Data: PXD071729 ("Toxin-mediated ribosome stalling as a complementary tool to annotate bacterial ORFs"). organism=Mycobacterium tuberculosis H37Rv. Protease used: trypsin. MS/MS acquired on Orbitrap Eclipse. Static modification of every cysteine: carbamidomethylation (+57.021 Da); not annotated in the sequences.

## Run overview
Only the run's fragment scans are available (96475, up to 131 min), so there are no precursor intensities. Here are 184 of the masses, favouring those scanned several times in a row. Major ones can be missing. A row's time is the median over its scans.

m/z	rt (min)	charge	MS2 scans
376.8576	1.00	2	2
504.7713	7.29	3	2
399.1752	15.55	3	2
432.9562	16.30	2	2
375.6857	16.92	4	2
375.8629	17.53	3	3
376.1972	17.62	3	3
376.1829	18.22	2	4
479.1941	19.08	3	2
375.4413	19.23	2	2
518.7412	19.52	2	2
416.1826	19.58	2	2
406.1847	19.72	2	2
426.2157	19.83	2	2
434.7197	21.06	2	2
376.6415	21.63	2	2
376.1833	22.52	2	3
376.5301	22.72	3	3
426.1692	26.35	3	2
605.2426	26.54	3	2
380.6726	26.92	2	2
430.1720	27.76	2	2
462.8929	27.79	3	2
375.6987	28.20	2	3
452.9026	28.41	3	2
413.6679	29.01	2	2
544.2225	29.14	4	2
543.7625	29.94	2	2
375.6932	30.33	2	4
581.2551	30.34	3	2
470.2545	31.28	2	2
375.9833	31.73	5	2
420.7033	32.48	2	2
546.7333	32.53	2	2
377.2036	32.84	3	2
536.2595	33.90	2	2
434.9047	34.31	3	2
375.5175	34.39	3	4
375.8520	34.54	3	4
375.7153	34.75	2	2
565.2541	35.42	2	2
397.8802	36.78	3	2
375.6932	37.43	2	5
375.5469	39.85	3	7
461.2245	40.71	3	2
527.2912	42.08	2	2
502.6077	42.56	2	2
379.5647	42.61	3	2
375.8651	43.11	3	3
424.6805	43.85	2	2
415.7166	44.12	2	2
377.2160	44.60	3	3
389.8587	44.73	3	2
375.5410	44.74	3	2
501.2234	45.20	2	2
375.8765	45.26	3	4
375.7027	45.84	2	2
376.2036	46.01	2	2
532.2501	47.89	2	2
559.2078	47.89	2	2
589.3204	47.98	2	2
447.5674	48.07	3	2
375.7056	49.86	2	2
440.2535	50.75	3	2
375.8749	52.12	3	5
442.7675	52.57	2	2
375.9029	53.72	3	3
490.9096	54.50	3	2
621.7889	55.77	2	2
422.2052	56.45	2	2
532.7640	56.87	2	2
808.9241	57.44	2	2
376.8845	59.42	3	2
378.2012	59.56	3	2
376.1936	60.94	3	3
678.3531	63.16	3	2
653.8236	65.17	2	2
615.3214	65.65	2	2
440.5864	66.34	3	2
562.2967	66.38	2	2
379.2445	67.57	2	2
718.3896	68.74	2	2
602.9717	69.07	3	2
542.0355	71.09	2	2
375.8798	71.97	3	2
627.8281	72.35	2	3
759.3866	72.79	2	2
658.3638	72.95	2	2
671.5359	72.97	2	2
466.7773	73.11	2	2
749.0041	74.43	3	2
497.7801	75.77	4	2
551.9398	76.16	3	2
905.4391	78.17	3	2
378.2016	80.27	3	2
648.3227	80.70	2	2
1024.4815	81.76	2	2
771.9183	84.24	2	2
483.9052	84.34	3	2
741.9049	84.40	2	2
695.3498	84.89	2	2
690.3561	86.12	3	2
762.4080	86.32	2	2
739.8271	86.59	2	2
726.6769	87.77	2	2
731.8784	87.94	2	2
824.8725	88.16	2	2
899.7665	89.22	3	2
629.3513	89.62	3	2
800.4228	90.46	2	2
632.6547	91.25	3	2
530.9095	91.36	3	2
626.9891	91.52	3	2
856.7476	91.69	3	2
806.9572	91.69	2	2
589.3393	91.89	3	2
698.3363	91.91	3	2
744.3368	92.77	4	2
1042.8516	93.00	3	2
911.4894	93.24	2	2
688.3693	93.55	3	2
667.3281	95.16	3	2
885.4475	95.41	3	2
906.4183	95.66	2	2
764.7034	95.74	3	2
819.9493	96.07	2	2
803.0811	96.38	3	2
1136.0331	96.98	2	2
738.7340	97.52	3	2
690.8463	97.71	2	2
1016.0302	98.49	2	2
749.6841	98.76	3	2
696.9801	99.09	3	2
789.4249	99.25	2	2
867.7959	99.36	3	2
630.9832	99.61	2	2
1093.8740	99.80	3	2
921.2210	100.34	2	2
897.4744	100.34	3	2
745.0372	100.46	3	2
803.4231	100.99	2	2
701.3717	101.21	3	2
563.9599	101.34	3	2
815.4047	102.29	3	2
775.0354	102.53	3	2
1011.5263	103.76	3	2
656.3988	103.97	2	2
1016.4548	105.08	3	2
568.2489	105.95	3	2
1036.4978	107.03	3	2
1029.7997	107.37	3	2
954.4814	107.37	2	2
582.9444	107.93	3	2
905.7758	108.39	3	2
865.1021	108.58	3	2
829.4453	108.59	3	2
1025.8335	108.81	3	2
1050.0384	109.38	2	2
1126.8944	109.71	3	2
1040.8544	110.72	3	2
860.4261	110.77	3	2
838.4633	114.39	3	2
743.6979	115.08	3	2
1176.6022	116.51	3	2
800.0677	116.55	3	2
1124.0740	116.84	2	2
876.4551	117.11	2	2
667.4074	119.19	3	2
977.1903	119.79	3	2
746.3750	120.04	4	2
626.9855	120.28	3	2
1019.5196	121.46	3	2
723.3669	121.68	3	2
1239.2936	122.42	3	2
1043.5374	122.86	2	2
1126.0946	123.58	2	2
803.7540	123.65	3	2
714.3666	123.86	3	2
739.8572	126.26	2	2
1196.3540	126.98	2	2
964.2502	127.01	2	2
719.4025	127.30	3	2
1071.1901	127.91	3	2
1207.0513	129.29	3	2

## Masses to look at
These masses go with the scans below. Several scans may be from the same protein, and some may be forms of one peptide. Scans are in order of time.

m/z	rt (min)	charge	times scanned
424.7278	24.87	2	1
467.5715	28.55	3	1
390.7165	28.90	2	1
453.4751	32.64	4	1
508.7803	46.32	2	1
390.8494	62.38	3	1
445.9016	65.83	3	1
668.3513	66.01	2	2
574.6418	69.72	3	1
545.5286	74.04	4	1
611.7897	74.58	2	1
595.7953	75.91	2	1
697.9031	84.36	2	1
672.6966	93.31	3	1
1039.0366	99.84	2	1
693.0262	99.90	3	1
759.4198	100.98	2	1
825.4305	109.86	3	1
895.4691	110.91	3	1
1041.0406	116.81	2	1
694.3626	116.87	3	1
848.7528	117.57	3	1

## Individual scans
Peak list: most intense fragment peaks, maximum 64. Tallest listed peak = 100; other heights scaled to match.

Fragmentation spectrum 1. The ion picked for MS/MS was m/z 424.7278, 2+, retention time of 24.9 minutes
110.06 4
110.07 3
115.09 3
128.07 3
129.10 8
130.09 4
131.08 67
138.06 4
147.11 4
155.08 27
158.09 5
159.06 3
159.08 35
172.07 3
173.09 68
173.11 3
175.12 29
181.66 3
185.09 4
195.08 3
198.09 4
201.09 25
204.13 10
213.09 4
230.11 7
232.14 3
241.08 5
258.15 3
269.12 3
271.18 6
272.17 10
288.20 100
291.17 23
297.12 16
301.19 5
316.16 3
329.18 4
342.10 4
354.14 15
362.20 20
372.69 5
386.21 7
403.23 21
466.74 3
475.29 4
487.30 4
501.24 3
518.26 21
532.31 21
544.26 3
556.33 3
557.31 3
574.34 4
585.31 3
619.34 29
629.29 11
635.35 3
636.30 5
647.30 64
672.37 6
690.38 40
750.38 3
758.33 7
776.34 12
Peak identities: y1+ = 147.11; y2+ = 204.13; y3+ = 291.17; y4+ = 362.20; y5+ = 475.29; y6+ = 532.31; y7+ = 619.34; y8+ = 690.38; b2+ = 159.08; b3+ = 230.11; y1-H2O+ = 129.10; y1-NH3+ = 130.09; y6-NH3++ = 258.15; y8-H2O+ = 672.37; a2+ = 131.08; internal ASGL = 329.18
Rank 1: SAASGLASGK [very strong]
Source protein: 6-phosphogluconate dehydrogenase, decarboxylating (gnd1, Q79FJ2)
Likely interfering peptide: AEEDDLR/2 at m/z 424.19, with y1+ = 175.12; b2+ = 201.09; y2+ = 288.20; y3+ = 403.23; y4+ = 518.26; y5+ = 647.30; y6+ = 776.34

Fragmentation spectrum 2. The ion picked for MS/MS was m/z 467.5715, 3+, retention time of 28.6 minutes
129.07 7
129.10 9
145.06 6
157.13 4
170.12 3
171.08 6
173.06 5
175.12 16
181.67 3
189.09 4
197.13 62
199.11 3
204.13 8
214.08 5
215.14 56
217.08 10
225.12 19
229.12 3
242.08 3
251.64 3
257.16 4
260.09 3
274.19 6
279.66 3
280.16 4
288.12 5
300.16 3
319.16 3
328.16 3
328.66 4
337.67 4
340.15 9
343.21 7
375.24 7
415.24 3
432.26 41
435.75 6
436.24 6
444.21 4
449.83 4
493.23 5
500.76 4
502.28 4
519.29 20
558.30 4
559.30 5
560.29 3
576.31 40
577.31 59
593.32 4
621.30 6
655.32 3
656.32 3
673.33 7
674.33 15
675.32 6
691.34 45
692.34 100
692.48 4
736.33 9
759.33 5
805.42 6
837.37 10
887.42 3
Peak identities: y2+ = 204.13; y3+ = 319.16; y5+ = 493.23; y7+ = 759.33; y8+ = 887.42; y8++ = 444.21; y9++ = 500.76; b2+ = 217.08; b3+ = 288.12; y1-H2O+ = 129.10; a2+ = 189.09
Rank 1: TDALLKEHSSDGK [strong]
Source protein: 6-phosphogluconate dehydrogenase, decarboxylating (gnd1, Q79FJ2)
Likely interfering peptide: PTDYDAPR/2 at m/z 467.72, with y1+ = 175.12; b2+ = 199.11; y3+ = 343.21; y5+ = 621.30; y6+ = 736.33; y7+ = 837.37

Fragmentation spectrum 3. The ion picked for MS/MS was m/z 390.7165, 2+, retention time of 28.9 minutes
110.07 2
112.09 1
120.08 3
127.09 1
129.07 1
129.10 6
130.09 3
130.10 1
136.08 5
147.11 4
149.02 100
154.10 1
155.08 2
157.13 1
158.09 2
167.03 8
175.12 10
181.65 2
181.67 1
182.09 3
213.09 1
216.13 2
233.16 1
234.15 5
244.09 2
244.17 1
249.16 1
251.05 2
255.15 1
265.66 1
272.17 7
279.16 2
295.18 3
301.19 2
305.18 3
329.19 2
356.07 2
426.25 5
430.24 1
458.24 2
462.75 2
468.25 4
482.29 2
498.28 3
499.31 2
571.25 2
Peak identities: y1+ = 147.11; y2+ = 234.15; y3+ = 305.18; y4+ = 468.25; y1-H2O+ = 129.10; y1-NH3+ = 130.09; y2-H2O+ = 216.13; b2-H2O+ = 182.09; b3-H2O+ = 295.18; b4-H2O+ = 458.24; immonium Y = 136.08
Rank 1: QALYASK [very strong]
Source protein: 6-phosphogluconate dehydrogenase, decarboxylating (gnd1, Q79FJ2)

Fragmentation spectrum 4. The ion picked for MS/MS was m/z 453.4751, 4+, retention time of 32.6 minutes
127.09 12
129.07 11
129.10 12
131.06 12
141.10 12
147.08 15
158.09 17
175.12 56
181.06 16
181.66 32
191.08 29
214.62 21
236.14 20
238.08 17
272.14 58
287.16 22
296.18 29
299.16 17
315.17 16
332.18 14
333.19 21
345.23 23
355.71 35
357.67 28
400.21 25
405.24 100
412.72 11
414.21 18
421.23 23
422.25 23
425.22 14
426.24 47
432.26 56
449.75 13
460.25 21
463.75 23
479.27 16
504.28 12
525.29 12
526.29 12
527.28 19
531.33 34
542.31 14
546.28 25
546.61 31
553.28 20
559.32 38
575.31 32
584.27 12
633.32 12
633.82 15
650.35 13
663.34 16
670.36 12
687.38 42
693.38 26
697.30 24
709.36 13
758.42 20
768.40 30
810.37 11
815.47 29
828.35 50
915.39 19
Peak identities: y1+ = 175.12; y4+ = 542.31; y6++ = 355.71; y7++ = 405.24; y9++ = 527.28; y11++ = 633.32; y15+++ = 546.28; y1-NH3+ = 158.09; y3-NH3++ = 214.62; y4-NH3+ = 525.29; y6-NH3+ = 693.38; b16-NH3++ = 810.37; a2+ = 147.08; y15+++ 13C = 546.61; y11++ 13C = 633.82
Rank 1: SSGSARPDEDVPAPNRR [strong]
Source protein: HTH-type transcriptional activator FasR (fasR, O05858)
Likely interfering peptide: RRDDGNLVVTGR/3 at m/z 453.25, with y3+ = 333.19; y4+ = 432.26; y5+ = 531.33; y8+ = 815.47

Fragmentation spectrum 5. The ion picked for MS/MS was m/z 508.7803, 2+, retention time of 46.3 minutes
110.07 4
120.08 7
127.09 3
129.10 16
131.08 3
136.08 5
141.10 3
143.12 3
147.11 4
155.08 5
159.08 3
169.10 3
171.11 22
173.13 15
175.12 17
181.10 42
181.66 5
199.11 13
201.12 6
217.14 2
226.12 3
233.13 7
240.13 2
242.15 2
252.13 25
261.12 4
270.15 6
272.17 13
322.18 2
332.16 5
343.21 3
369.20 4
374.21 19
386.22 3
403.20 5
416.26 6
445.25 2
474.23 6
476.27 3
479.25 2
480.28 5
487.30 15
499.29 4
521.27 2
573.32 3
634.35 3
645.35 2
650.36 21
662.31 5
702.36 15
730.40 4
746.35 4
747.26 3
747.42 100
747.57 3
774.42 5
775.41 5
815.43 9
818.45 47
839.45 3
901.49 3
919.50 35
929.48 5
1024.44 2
Peak identities: y1+ = 175.12; y4+ = 416.26; y5+ = 487.30; y6+ = 650.36; y7+ = 747.42; y7++ = 374.21; y8+ = 818.45; y9+ = 919.50; b2+ = 199.11; b3+ = 270.15; y9-H2O+ = 901.49; b2-H2O+ = 181.10; b3-H2O+ = 252.13; a2+ = 171.11; a3+ = 242.15; internal AP-CO = 141.10; internal AP = 169.10; internal PY-CO = 233.13; internal PY = 261.12; internal APY = 332.16; internal APYA = 403.20; internal PYAAA = 474.23; immonium Y = 136.08
Rank 1: PTAPYAAAVR [very strong]
Source protein: Conserved protein (Rv3311, O53362)

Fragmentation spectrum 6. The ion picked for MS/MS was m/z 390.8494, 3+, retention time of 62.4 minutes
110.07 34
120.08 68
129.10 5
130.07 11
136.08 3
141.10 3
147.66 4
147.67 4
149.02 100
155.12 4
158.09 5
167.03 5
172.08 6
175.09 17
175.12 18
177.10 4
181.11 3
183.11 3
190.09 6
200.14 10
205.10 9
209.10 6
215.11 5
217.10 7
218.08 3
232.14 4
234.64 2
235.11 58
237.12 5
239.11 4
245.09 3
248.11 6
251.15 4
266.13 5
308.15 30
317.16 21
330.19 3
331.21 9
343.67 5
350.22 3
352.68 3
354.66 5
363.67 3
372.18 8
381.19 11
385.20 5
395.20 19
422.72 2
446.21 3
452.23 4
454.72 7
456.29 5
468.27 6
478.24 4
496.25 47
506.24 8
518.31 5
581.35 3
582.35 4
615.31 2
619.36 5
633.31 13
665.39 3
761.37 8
Peak identities: y1+ = 175.12; y2+ = 232.14; y3+ = 395.20; y4+ = 496.25; y5+ = 633.31; y5++ = 317.16; y6++ = 352.68; y7+ = 761.37; y7++ = 381.19; y8++ = 454.72; y1-NH3+ = 158.09; y2-NH3+ = 215.11; y4-H2O+ = 478.24; y5-H2O++ = 308.15; y6-H2O++ = 343.67; y7-H2O++ = 372.18; y8-NH3++ = 446.21; b2-H2O+ = 245.09; a2+ = 235.11; internal FG-CO = 177.10; internal AH-CO = 181.11; internal FG = 205.10; internal AH = 209.10; internal HT = 239.11; internal GAH = 266.13; immonium H = 110.07; immonium F = 120.08; immonium Y = 136.08
Rank 1: DFFGAHTYGR [very strong]
Source protein: 6-phosphogluconate dehydrogenase, decarboxylating (gnd1, Q79FJ2)

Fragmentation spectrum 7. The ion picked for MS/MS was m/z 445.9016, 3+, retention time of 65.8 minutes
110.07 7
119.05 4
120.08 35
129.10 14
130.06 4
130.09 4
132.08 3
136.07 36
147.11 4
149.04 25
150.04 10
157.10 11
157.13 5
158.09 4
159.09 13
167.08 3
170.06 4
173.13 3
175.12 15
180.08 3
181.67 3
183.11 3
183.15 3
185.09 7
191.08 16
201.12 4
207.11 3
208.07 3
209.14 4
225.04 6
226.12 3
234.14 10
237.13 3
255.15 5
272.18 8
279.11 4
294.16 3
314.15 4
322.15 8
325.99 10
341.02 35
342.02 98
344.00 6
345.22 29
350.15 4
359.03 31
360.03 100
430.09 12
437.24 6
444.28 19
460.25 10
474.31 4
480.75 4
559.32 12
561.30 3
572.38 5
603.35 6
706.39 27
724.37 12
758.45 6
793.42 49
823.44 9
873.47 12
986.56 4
Peak identities: y1+ = 147.11; y2+ = 234.14; y4+ = 444.28; y5+ = 572.38; y7+ = 758.45; y8+ = 873.47; y8++ = 437.24; y9+ = 986.56; b2+ = 350.15; y1-H2O+ = 129.10; y1-NH3+ = 130.09; a2+ = 322.15; immonium Y = 136.07; immonium W = 159.09
Rank 1: YWLDADKPISK [very strong]
Source protein: HTH-type transcriptional activator FasR (fasR, O05858)

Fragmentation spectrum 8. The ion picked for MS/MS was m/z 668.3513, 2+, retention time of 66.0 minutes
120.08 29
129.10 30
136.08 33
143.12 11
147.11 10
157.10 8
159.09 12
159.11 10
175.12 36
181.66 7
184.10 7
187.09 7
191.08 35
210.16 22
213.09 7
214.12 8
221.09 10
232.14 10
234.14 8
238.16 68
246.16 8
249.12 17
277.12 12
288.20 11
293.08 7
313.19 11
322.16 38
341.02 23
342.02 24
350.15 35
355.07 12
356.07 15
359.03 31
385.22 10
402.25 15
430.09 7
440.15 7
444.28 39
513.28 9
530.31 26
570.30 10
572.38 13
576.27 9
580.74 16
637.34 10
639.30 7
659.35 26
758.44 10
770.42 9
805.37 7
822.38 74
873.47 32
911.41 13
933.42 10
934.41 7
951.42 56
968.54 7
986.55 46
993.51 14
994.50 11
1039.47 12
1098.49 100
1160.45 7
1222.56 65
The same neutral mass as scan 7, in a different charge state and at about the same time. The peaks in common include scan 7's b2+, y1+, y2+, y4+, y5+, y7+, y8+ and y9+.
Peak identities: y1+ = 147.11; y2+ = 234.14; y4+ = 444.28; y5+ = 572.38; y7+ = 758.44; y8+ = 873.47; y9+ = 986.55; b2+ = 350.15; y1-H2O+ = 129.10; y9-H2O+ = 968.54; a2+ = 322.16; p-H2O++ = 659.35; immonium Y = 136.08; immonium W = 159.09
Rank 1: YWLDADKPISK [very strong]
Source protein: HTH-type transcriptional activator FasR (fasR, O05858)

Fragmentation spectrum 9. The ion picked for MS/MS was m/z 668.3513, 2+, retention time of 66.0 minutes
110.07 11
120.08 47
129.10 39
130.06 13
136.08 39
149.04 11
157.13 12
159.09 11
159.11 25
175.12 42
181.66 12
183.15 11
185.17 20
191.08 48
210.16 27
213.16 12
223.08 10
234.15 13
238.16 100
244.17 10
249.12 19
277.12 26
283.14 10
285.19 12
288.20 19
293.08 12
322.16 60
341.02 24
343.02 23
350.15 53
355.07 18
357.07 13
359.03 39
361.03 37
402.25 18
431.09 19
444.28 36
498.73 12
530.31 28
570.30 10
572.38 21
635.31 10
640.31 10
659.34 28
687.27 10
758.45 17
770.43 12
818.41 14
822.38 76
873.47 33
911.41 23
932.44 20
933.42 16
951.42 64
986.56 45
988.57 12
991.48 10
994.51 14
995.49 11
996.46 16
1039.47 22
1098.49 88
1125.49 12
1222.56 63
Same precursor as scan 8 and at about the same time. The peaks in common include scan 8's b2+, y2+, y4+, y5+, y7+, y8+ and y9+.
Peak identities: y2+ = 234.15; y4+ = 444.28; y5+ = 572.38; y7+ = 758.45; y8+ = 873.47; y9+ = 986.56; b2+ = 350.15; y1-H2O+ = 129.10; a2+ = 322.16; p-H2O++ = 659.34; immonium Y = 136.08; immonium W = 159.09
Rank 1: YWLDADKPISK [very strong]
Source protein: HTH-type transcriptional activator FasR (fasR, O05858)

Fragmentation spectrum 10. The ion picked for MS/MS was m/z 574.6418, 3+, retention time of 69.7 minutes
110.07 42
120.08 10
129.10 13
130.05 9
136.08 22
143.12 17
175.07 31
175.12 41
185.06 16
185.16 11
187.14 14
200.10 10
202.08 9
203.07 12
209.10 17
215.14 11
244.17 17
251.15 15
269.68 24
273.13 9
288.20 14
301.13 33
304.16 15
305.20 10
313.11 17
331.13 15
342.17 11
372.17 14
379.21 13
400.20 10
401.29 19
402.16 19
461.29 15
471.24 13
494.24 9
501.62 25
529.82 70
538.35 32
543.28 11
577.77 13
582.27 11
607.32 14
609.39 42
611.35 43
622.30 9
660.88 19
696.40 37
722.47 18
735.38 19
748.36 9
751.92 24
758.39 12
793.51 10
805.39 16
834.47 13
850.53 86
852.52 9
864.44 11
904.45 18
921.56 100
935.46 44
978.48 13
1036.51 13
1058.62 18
Peak identities: y1+ = 175.12; y2+ = 288.20; y3+ = 401.29; y4+ = 538.35; y4++ = 269.68; y5+ = 609.39; y5++ = 305.20; y6+ = 722.47; y7+ = 793.51; y8+ = 850.53; y9+ = 921.56; y9++ = 461.29; y10+ = 1058.62; y10++ = 529.82; y11++ = 611.35; y12++ = 660.88; y13++ = 696.40; b2+ = 203.07; b3+ = 331.13; b4+ = 402.16; y14-NH3++ = 751.92; b2-H2O+ = 185.06; b3-H2O+ = 313.11; a2+ = 175.07; internal QA = 200.10; internal HA = 209.10; internal HI = 251.15; internal YH-CO = 273.13; internal YH = 301.13; internal YHA = 372.17; internal VYH = 400.20; internal AVYH = 471.24; immonium H = 110.07; immonium Y = 136.08
Rank 1: DSQAVYHAGAIAHIIR [very strong]
Source protein: Trehalose 2-sulfotransferase (stf0, O53699)
Likely interfering peptide: LTAEQLDGFR/2 at m/z 575.30, with b2+ = 215.14; y3+ = 379.21; y4+ = 494.24; b5+ = 543.28; y5+ = 607.32; y6+ = 735.38; y8+ = 935.46; y9+ = 1036.51

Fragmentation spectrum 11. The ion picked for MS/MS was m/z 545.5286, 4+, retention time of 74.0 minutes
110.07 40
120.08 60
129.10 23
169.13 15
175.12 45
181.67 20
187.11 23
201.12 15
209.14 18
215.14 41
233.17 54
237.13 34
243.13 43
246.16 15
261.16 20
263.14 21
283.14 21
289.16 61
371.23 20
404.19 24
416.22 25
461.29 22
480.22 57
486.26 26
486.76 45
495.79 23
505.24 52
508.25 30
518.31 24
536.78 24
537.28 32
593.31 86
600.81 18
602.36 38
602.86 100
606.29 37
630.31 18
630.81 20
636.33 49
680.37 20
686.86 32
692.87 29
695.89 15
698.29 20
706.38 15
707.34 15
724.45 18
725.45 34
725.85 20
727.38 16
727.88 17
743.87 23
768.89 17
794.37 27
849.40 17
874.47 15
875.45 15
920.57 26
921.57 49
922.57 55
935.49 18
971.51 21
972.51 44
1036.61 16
Peak identities: y1+ = 175.12; y2+ = 289.16; y3+ = 404.19; y4+ = 505.24; y5+ = 606.29; y6+ = 707.34; y7+ = 794.37; y14++ = 743.87; b2+ = 237.13; b4+ = 480.22; b5+ = 593.31; b9+ = 935.49; b10++ = 536.78; b11++ = 600.81; b12++ = 636.33; b13++ = 692.87; b14-H2O++ = 727.38; b14-NH3++ = 727.88; a2+ = 209.14; immonium H = 110.07; b10++ 13C = 537.28
Rank 1: HVENLVSGVHQALSTTTDNR picked at isotope +1 [very strong]
Source protein: HTH-type transcriptional activator FasR (fasR, O05858)

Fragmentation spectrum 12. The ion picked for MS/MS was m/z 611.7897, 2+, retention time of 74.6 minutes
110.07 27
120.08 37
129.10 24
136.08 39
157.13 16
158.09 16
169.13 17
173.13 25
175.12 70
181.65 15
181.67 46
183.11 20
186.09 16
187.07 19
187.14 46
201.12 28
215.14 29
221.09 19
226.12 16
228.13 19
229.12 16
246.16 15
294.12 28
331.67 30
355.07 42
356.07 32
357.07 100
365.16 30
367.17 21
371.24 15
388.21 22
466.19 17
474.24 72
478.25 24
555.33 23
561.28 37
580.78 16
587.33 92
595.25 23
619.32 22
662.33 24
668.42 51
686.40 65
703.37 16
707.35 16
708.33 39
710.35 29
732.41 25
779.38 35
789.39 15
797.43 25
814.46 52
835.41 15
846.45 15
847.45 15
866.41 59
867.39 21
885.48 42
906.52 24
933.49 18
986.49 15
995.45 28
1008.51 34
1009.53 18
Peak identities: y1+ = 175.12; y4+ = 595.25; y5+ = 708.33; y6+ = 779.38; y7+ = 866.41; y8+ = 995.45; b3+ = 228.13; y1-NH3+ = 158.09
Rank 1: GAVESAIDSW[+31.9898]R [strong]
Source protein: 6-phosphogluconate dehydrogenase, decarboxylating (gnd1, Q79FJ2)

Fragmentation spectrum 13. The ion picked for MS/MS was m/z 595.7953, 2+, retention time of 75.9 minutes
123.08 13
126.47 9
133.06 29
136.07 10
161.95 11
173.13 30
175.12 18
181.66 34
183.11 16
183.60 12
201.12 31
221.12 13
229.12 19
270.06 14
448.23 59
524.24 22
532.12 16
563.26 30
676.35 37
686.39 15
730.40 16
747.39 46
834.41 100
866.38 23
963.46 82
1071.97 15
Relative to scan 12, the neutral mass is about 31.99 Da lighter. Recurring here: scan 12's y1+. Shifted by that mass: scan 12's y4+ to 563.26, y5+ to 676.35, y6+ to 747.39, y7+ to 834.41, y8+ to 963.46.
Peak identities: y1+ = 175.12; y3+ = 448.23; y4+ = 563.26; y5+ = 676.35; y6+ = 747.39; y7+ = 834.41; y8+ = 963.46; internal VE-CO = 201.12; internal VE = 229.12
Rank 1: GAVESAIDSWR [very strong]
Source protein: 6-phosphogluconate dehydrogenase, decarboxylating (gnd1, Q79FJ2)

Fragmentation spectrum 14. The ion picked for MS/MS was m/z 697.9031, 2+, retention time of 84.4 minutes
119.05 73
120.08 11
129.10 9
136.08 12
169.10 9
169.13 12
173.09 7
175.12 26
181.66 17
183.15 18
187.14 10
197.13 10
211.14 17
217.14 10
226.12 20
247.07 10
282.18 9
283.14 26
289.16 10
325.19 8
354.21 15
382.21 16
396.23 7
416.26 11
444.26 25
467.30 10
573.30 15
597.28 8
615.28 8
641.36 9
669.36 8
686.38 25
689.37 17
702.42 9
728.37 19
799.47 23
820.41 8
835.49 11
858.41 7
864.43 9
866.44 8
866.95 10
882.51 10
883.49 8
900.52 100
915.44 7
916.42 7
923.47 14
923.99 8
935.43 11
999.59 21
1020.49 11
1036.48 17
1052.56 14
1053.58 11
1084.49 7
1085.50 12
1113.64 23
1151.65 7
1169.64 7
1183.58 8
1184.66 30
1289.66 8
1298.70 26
Peak identities: y1+ = 175.12; y4+ = 444.26; y5+ = 573.30; y6+ = 686.38; y7+ = 799.47; y8+ = 900.52; y9+ = 999.59; y10+ = 1113.64; y11+ = 1184.66; y12++ = 641.36; b2+ = 211.14; b3+ = 282.18; b4+ = 396.23; y6-NH3+ = 669.36; y8-H2O+ = 882.51; y8-NH3+ = 883.49; a2+ = 183.15; internal PAN = 283.14; internal PANV = 382.21
Rank 1: LPANVTLLEPTAR [very strong]
Source protein: Tat (Twin-arginine translocation) pathway signal sequence containing protein (Rv3899c, O05446)

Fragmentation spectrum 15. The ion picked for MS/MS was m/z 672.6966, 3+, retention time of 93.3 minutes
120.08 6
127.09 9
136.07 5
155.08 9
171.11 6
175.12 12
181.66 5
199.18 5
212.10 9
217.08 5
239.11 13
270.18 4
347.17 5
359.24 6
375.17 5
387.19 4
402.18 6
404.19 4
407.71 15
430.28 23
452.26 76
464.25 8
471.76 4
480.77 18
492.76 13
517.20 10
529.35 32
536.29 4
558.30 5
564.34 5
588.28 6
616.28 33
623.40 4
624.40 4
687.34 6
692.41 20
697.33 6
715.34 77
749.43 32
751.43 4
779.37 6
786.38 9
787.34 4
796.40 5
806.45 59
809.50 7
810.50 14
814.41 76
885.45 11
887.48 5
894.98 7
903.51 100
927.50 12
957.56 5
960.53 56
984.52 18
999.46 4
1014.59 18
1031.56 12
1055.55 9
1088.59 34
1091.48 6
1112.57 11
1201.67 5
Peak identities: no ion series assigned
Rank 1: unidentified

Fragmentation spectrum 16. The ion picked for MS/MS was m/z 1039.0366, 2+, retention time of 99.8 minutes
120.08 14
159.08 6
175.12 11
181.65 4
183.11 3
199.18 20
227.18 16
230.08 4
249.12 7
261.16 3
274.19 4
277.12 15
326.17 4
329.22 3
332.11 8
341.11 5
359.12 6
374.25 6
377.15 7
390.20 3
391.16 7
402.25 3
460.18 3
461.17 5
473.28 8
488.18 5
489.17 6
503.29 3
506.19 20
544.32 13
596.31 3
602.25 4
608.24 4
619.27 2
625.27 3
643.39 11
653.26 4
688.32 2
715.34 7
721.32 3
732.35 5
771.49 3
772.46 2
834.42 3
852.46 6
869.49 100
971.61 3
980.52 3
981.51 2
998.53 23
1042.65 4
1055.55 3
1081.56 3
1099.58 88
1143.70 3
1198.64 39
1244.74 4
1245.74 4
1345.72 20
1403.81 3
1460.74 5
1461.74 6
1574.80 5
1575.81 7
Peak identities: y1+ = 175.12; y2+ = 274.19; y3+ = 402.25; y4+ = 473.28; y5+ = 544.32; y6+ = 643.39; y8+ = 869.49; y9+ = 998.53; y10+ = 1099.58; y11+ = 1198.64; y12+ = 1345.72; y13+ = 1460.74; b2+ = 227.18; b3+ = 374.25; b4+ = 503.29; b6+ = 732.35; y8-NH3+ = 852.46; y9-H2O+ = 980.52; y10-H2O+ = 1081.56; b6-NH3+ = 715.34; a2+ = 199.18; internal ND = 230.08; internal FE-CO = 249.12; internal IF = 261.16; internal FE = 277.12; internal PEV = 326.17; internal END-H2O = 341.11; internal END = 359.12; internal NDF = 377.15; internal IFE = 390.20; internal FEN = 391.16; internal FEND = 506.19; immonium F = 120.08; y13+ 13C = 1461.74
Rank 1: LIFENDFVTEPEVAAQVR [very strong]
Source protein: HTH-type transcriptional activator FasR (fasR, O05858)

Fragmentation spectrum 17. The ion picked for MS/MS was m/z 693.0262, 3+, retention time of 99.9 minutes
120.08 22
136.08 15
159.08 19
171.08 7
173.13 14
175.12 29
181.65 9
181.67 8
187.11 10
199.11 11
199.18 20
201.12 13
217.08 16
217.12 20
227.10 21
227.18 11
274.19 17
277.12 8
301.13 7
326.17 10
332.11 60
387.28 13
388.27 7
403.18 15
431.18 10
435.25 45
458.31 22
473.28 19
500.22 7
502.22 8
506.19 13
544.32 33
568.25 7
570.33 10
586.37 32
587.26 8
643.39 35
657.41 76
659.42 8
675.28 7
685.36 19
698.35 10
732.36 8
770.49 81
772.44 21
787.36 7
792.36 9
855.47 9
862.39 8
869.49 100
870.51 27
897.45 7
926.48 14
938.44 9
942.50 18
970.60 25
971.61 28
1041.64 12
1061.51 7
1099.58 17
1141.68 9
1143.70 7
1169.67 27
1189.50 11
Same neutral mass as scan 16, at another charge and at about the same time. Shared peaks include that scan's b6+, y1+, y2+, y4+, y5+, y6+, y8+ and y10+.
Peak identities: y1+ = 175.12; y2+ = 274.19; y4+ = 473.28; y5+ = 544.32; y6+ = 643.39; y7+ = 772.44; y8+ = 869.49; y8++ = 435.25; y10+ = 1099.58; b2+ = 227.18; b6+ = 732.36; b7-NH3+ = 862.39; a2+ = 199.18; internal PEV = 326.17; internal FEND = 506.19; immonium F = 120.08
Rank 1: LIFENDFVTEPEVAAQVR [very strong]
Source protein: HTH-type transcriptional activator FasR (fasR, O05858)
Likely interfering peptide: TDDVAGDGTTTATVLAQALVR/3 at m/z 692.36, with b2+ = 217.08; b3+ = 332.11; y3+ = 387.28; b4+ = 431.18; y4+ = 458.31; b5+ = 502.22; y5+ = 586.37; y6+ = 657.41; y7+ = 770.49; y9+ = 970.60

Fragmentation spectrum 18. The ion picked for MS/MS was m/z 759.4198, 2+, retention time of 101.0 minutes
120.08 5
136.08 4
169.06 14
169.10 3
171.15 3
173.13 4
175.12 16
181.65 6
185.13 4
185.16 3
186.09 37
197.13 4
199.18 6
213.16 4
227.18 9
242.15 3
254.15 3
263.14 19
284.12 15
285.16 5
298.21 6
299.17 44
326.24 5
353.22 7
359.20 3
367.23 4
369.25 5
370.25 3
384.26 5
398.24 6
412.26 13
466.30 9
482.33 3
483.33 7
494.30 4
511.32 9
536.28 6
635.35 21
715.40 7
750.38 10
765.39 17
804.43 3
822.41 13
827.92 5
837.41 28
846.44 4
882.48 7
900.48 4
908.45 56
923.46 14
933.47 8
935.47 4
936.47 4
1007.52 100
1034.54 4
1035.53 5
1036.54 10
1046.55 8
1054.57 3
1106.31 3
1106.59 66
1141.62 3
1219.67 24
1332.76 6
Peak identities: y1+ = 175.12; y4+ = 536.28; y5+ = 635.35; y6+ = 750.38; y7+ = 837.41; y8+ = 908.45; y9+ = 1007.52; y10+ = 1106.59; y11+ = 1219.67; y12+ = 1332.76; b2+ = 186.09; b3+ = 299.17; b4+ = 412.26; b5+ = 511.32; b2-NH3+ = 169.06; b5-NH3+ = 494.30; a4+ = 384.26; a5+ = 483.33; internal LV-CO = 185.16; internal LL-CO = 199.18; internal LV = 213.16; internal LL = 227.18; internal QL = 242.15; internal LLV = 326.24; immonium F = 120.08
Rank 1: GQLLVVASDVFVDR [very strong]
Source protein: HTH-type transcriptional activator FasR (fasR, O05858)
Likely interfering peptide: ALLALLTGPPPDSPR/2 at m/z 759.44, with b2+ = 185.13; b3+ = 298.21; y3+ = 359.20; b4+ = 369.25; b5+ = 482.33; y7+ = 765.39; y8+ = 822.41; y9+ = 923.46; y10+ = 1036.54

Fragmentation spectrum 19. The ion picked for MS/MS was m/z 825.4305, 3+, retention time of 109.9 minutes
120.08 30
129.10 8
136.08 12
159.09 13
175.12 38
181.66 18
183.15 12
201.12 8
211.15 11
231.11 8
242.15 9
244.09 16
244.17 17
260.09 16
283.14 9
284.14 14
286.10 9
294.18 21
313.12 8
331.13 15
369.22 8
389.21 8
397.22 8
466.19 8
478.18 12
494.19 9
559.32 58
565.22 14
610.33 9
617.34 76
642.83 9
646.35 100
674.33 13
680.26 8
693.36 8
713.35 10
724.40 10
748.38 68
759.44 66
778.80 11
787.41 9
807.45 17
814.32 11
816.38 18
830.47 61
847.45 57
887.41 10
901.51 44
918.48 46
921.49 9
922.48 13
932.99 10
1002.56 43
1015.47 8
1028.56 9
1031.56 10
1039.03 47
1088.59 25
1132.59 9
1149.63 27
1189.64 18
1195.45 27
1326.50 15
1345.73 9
Peak identities: y1+ = 175.12; y6+ = 617.34; y7+ = 748.38; y8+ = 847.45; y9+ = 918.48; y10+ = 1031.56; y11+ = 1088.59; y12+ = 1189.64; y14+ = 1345.73; b5+ = 478.18; b9+ = 816.38; b10+ = 887.41; b11+ = 1015.47; b3-H2O+ = 244.09; internal AGI = 242.15
Rank 1: SSSESPAGIAQIGVTGLAVMGSNIAR picked at isotope +1 [very strong]
Source protein: 6-phosphogluconate dehydrogenase, decarboxylating (gnd1, Q79FJ2)

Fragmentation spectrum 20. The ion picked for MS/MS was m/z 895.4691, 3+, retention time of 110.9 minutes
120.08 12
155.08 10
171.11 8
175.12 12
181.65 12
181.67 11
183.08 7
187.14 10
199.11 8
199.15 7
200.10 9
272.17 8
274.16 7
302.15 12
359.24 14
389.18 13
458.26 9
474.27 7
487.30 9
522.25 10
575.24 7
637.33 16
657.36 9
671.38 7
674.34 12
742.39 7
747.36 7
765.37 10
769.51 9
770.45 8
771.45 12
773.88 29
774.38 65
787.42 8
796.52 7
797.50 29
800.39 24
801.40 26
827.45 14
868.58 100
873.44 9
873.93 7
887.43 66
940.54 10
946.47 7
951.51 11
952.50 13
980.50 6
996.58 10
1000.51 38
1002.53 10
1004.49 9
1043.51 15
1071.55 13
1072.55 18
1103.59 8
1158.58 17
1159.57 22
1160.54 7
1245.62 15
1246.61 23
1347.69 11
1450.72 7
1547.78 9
Peak identities: y1+ = 175.12; y3+ = 359.24; y4+ = 474.27; y5+ = 637.33; y6+ = 800.39; y7+ = 887.43; y8+ = 1000.51; y9+ = 1071.55; y10+ = 1158.58; y11+ = 1245.62; y14++ = 773.88; b2+ = 199.15; b5+ = 458.26; b7+ = 657.36; b8+ = 770.45; b9+ = 827.45; b10+ = 940.54; y14-NH3++ = 765.37; internal PGF = 302.15; internal PGFS = 389.18; immonium F = 120.08; y10+ 13C = 1159.57
Rank 1: VVSTAAQLGIPTPGFSSALSYYDALR [very strong]
Source protein: 6-phosphogluconate dehydrogenase, decarboxylating (gnd1, Q79FJ2)

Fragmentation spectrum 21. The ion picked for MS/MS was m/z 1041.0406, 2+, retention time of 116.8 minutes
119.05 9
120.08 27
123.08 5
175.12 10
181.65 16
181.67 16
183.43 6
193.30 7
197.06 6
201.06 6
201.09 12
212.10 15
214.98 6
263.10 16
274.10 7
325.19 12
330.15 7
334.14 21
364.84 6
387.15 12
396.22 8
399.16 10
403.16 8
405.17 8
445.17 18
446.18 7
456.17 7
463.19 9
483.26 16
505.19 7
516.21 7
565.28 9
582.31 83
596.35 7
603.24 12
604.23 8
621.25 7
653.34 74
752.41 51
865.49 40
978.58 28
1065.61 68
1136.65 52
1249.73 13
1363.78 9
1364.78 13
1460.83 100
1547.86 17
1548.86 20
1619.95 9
Peak identities: y1+ = 175.12; y4+ = 582.31; y5+ = 653.34; y6+ = 752.41; y7+ = 865.49; y8+ = 978.58; y9+ = 1065.61; y10+ = 1136.65; y11+ = 1249.73; y12+ = 1363.78; y13+ = 1460.83; y14+ = 1547.86; b2+ = 201.09; b4+ = 463.19; b6+ = 621.25; y4-NH3+ = 565.28; b3-H2O+ = 330.15; b4-H2O+ = 445.17; b5-H2O+ = 516.21; b6-H2O+ = 603.24; internal PN = 212.10; internal FD = 263.10; internal DAS = 274.10; internal PNL = 325.19; internal AFD = 334.14; internal PNLA = 396.22; internal PNLAS = 483.26; immonium F = 120.08; y12+ 13C = 1364.78; y14+ 13C = 1548.86
Rank 1: EAFDASPNLASLIVAPYFR [very strong]
Source protein: 6-phosphogluconate dehydrogenase, decarboxylating (gnd1, Q79FJ2)

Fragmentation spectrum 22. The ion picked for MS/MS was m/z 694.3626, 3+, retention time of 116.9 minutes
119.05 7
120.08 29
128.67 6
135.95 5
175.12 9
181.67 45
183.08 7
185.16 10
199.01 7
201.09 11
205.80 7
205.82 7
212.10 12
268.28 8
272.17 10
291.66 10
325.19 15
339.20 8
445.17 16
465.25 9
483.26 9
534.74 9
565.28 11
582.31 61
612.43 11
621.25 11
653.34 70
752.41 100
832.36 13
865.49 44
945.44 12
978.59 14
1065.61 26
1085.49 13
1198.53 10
The same neutral mass as scan 21, in a different charge state and at about the same time. Recurring here: that scan's b6+, y1+, y4+, y5+, y6+, y7+, y8+ and y9+.
Peak identities: y1+ = 175.12; y4+ = 582.31; y4++ = 291.66; y5+ = 653.34; y6+ = 752.41; y7+ = 865.49; y8+ = 978.59; y9+ = 1065.61; b2+ = 201.09; b6+ = 621.25; b8+ = 832.36; b9+ = 945.44; y4-NH3+ = 565.28; b2-H2O+ = 183.08; b4-H2O+ = 445.17; b11-H2O+ = 1085.49; internal PN = 212.10; internal PNL = 325.19; immonium F = 120.08
Rank 1: EAFDASPNLASLIVAPYFR [very strong]
Source protein: 6-phosphogluconate dehydrogenase, decarboxylating (gnd1, Q79FJ2)

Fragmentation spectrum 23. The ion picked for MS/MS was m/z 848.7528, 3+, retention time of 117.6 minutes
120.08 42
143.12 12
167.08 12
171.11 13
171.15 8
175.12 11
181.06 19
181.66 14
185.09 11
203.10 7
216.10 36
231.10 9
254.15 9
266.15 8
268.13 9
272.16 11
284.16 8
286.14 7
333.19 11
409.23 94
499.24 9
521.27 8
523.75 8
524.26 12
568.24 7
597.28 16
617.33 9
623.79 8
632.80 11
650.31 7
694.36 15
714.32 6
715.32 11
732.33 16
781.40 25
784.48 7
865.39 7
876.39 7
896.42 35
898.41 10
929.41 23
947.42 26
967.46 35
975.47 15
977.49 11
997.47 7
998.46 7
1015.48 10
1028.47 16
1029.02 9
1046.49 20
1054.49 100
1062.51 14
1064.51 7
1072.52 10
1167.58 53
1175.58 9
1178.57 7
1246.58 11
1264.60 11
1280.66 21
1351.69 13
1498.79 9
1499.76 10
Peak identities: y1+ = 175.12; y3+ = 409.23; y4+ = 524.26; y6+ = 694.36; y7+ = 781.40; y8+ = 896.42; y9+ = 967.46; y10+ = 1054.49; y11+ = 1167.58; y12+ = 1280.66; y13+ = 1351.69; y19++ = 1029.02; y20++ = 1072.52; b2+ = 171.11; b3+ = 272.16; b8+ = 876.39; b9+ = 947.42; b10+ = 1046.49; b12+ = 1264.60; y22-H2O++ = 1178.57; b3-H2O+ = 254.15; b9-H2O+ = 929.41; b10-H2O+ = 1028.47; b12-H2O+ = 1246.58; a2+ = 143.12; internal TE-CO = 203.10; internal TE = 231.10; internal DAV = 286.14; immonium F = 120.08
Rank 1: VATESCIDAVFALISADSGLDPHR [very strong]
Source protein: HTH-type transcriptional activator FasR (fasR, O05858)

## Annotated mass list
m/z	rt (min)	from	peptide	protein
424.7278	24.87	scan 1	SAASGLASGK	gnd1
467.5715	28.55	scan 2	TDALLKEHSSDGK	gnd1
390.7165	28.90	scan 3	QALYASK	gnd1
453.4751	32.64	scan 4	SSGSARPDEDVPAPNRR	fasR
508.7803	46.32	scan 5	PTAPYAAAVR	Conserved protein (O53362)
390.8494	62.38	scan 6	DFFGAHTYGR	gnd1
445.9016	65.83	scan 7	YWLDADKPISK	fasR
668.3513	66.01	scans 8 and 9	YWLDADKPISK	fasR
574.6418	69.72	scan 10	DSQAVYHAGAIAHIIR	stf0
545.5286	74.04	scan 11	HVENLVSGVHQALSTTTDNR picked at isotope +1	fasR
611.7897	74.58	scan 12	GAVESAIDSW[+31.9898]R	gnd1
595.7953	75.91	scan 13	GAVESAIDSWR	gnd1
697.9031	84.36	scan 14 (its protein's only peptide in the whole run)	LPANVTLLEPTAR	Tat (Twin-arginine translocation) pathway signal sequence containing protein (O05446) (rests on one peptide)
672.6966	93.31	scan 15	not assigned	-
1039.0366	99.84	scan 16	LIFENDFVTEPEVAAQVR	fasR
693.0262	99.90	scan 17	LIFENDFVTEPEVAAQVR	fasR
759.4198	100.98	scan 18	GQLLVVASDVFVDR	fasR
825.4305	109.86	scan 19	SSSESPAGIAQIGVTGLAVMGSNIAR picked at isotope +1	gnd1
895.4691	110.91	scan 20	VVSTAAQLGIPTPGFSSALSYYDALR	gnd1
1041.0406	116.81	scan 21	EAFDASPNLASLIVAPYFR	gnd1
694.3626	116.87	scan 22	EAFDASPNLASLIVAPYFR	gnd1
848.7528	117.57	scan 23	VATESCIDAVFALISADSGLDPHR	fasR

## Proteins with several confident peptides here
- Scans 1, 2, 3, 6, 12, 13, 19, 20, 21 and 22: 8 peptides of 6-phosphogluconate dehydrogenase, decarboxylating (gnd1, Q79FJ2). These scans cover residues 2-27, 46-58, 307-316, 333-339, 386-415, 417-442 and 456-465 of its 485 residues.
- Scans 4, 7, 8, 9, 11, 16, 17, 18 and 23: 6 peptides of HTH-type transcriptional activator FasR (fasR, O05858). These scans cover residues 15-31, 42-55, 94-113, 136-177 and 195-205 of its 228 residues.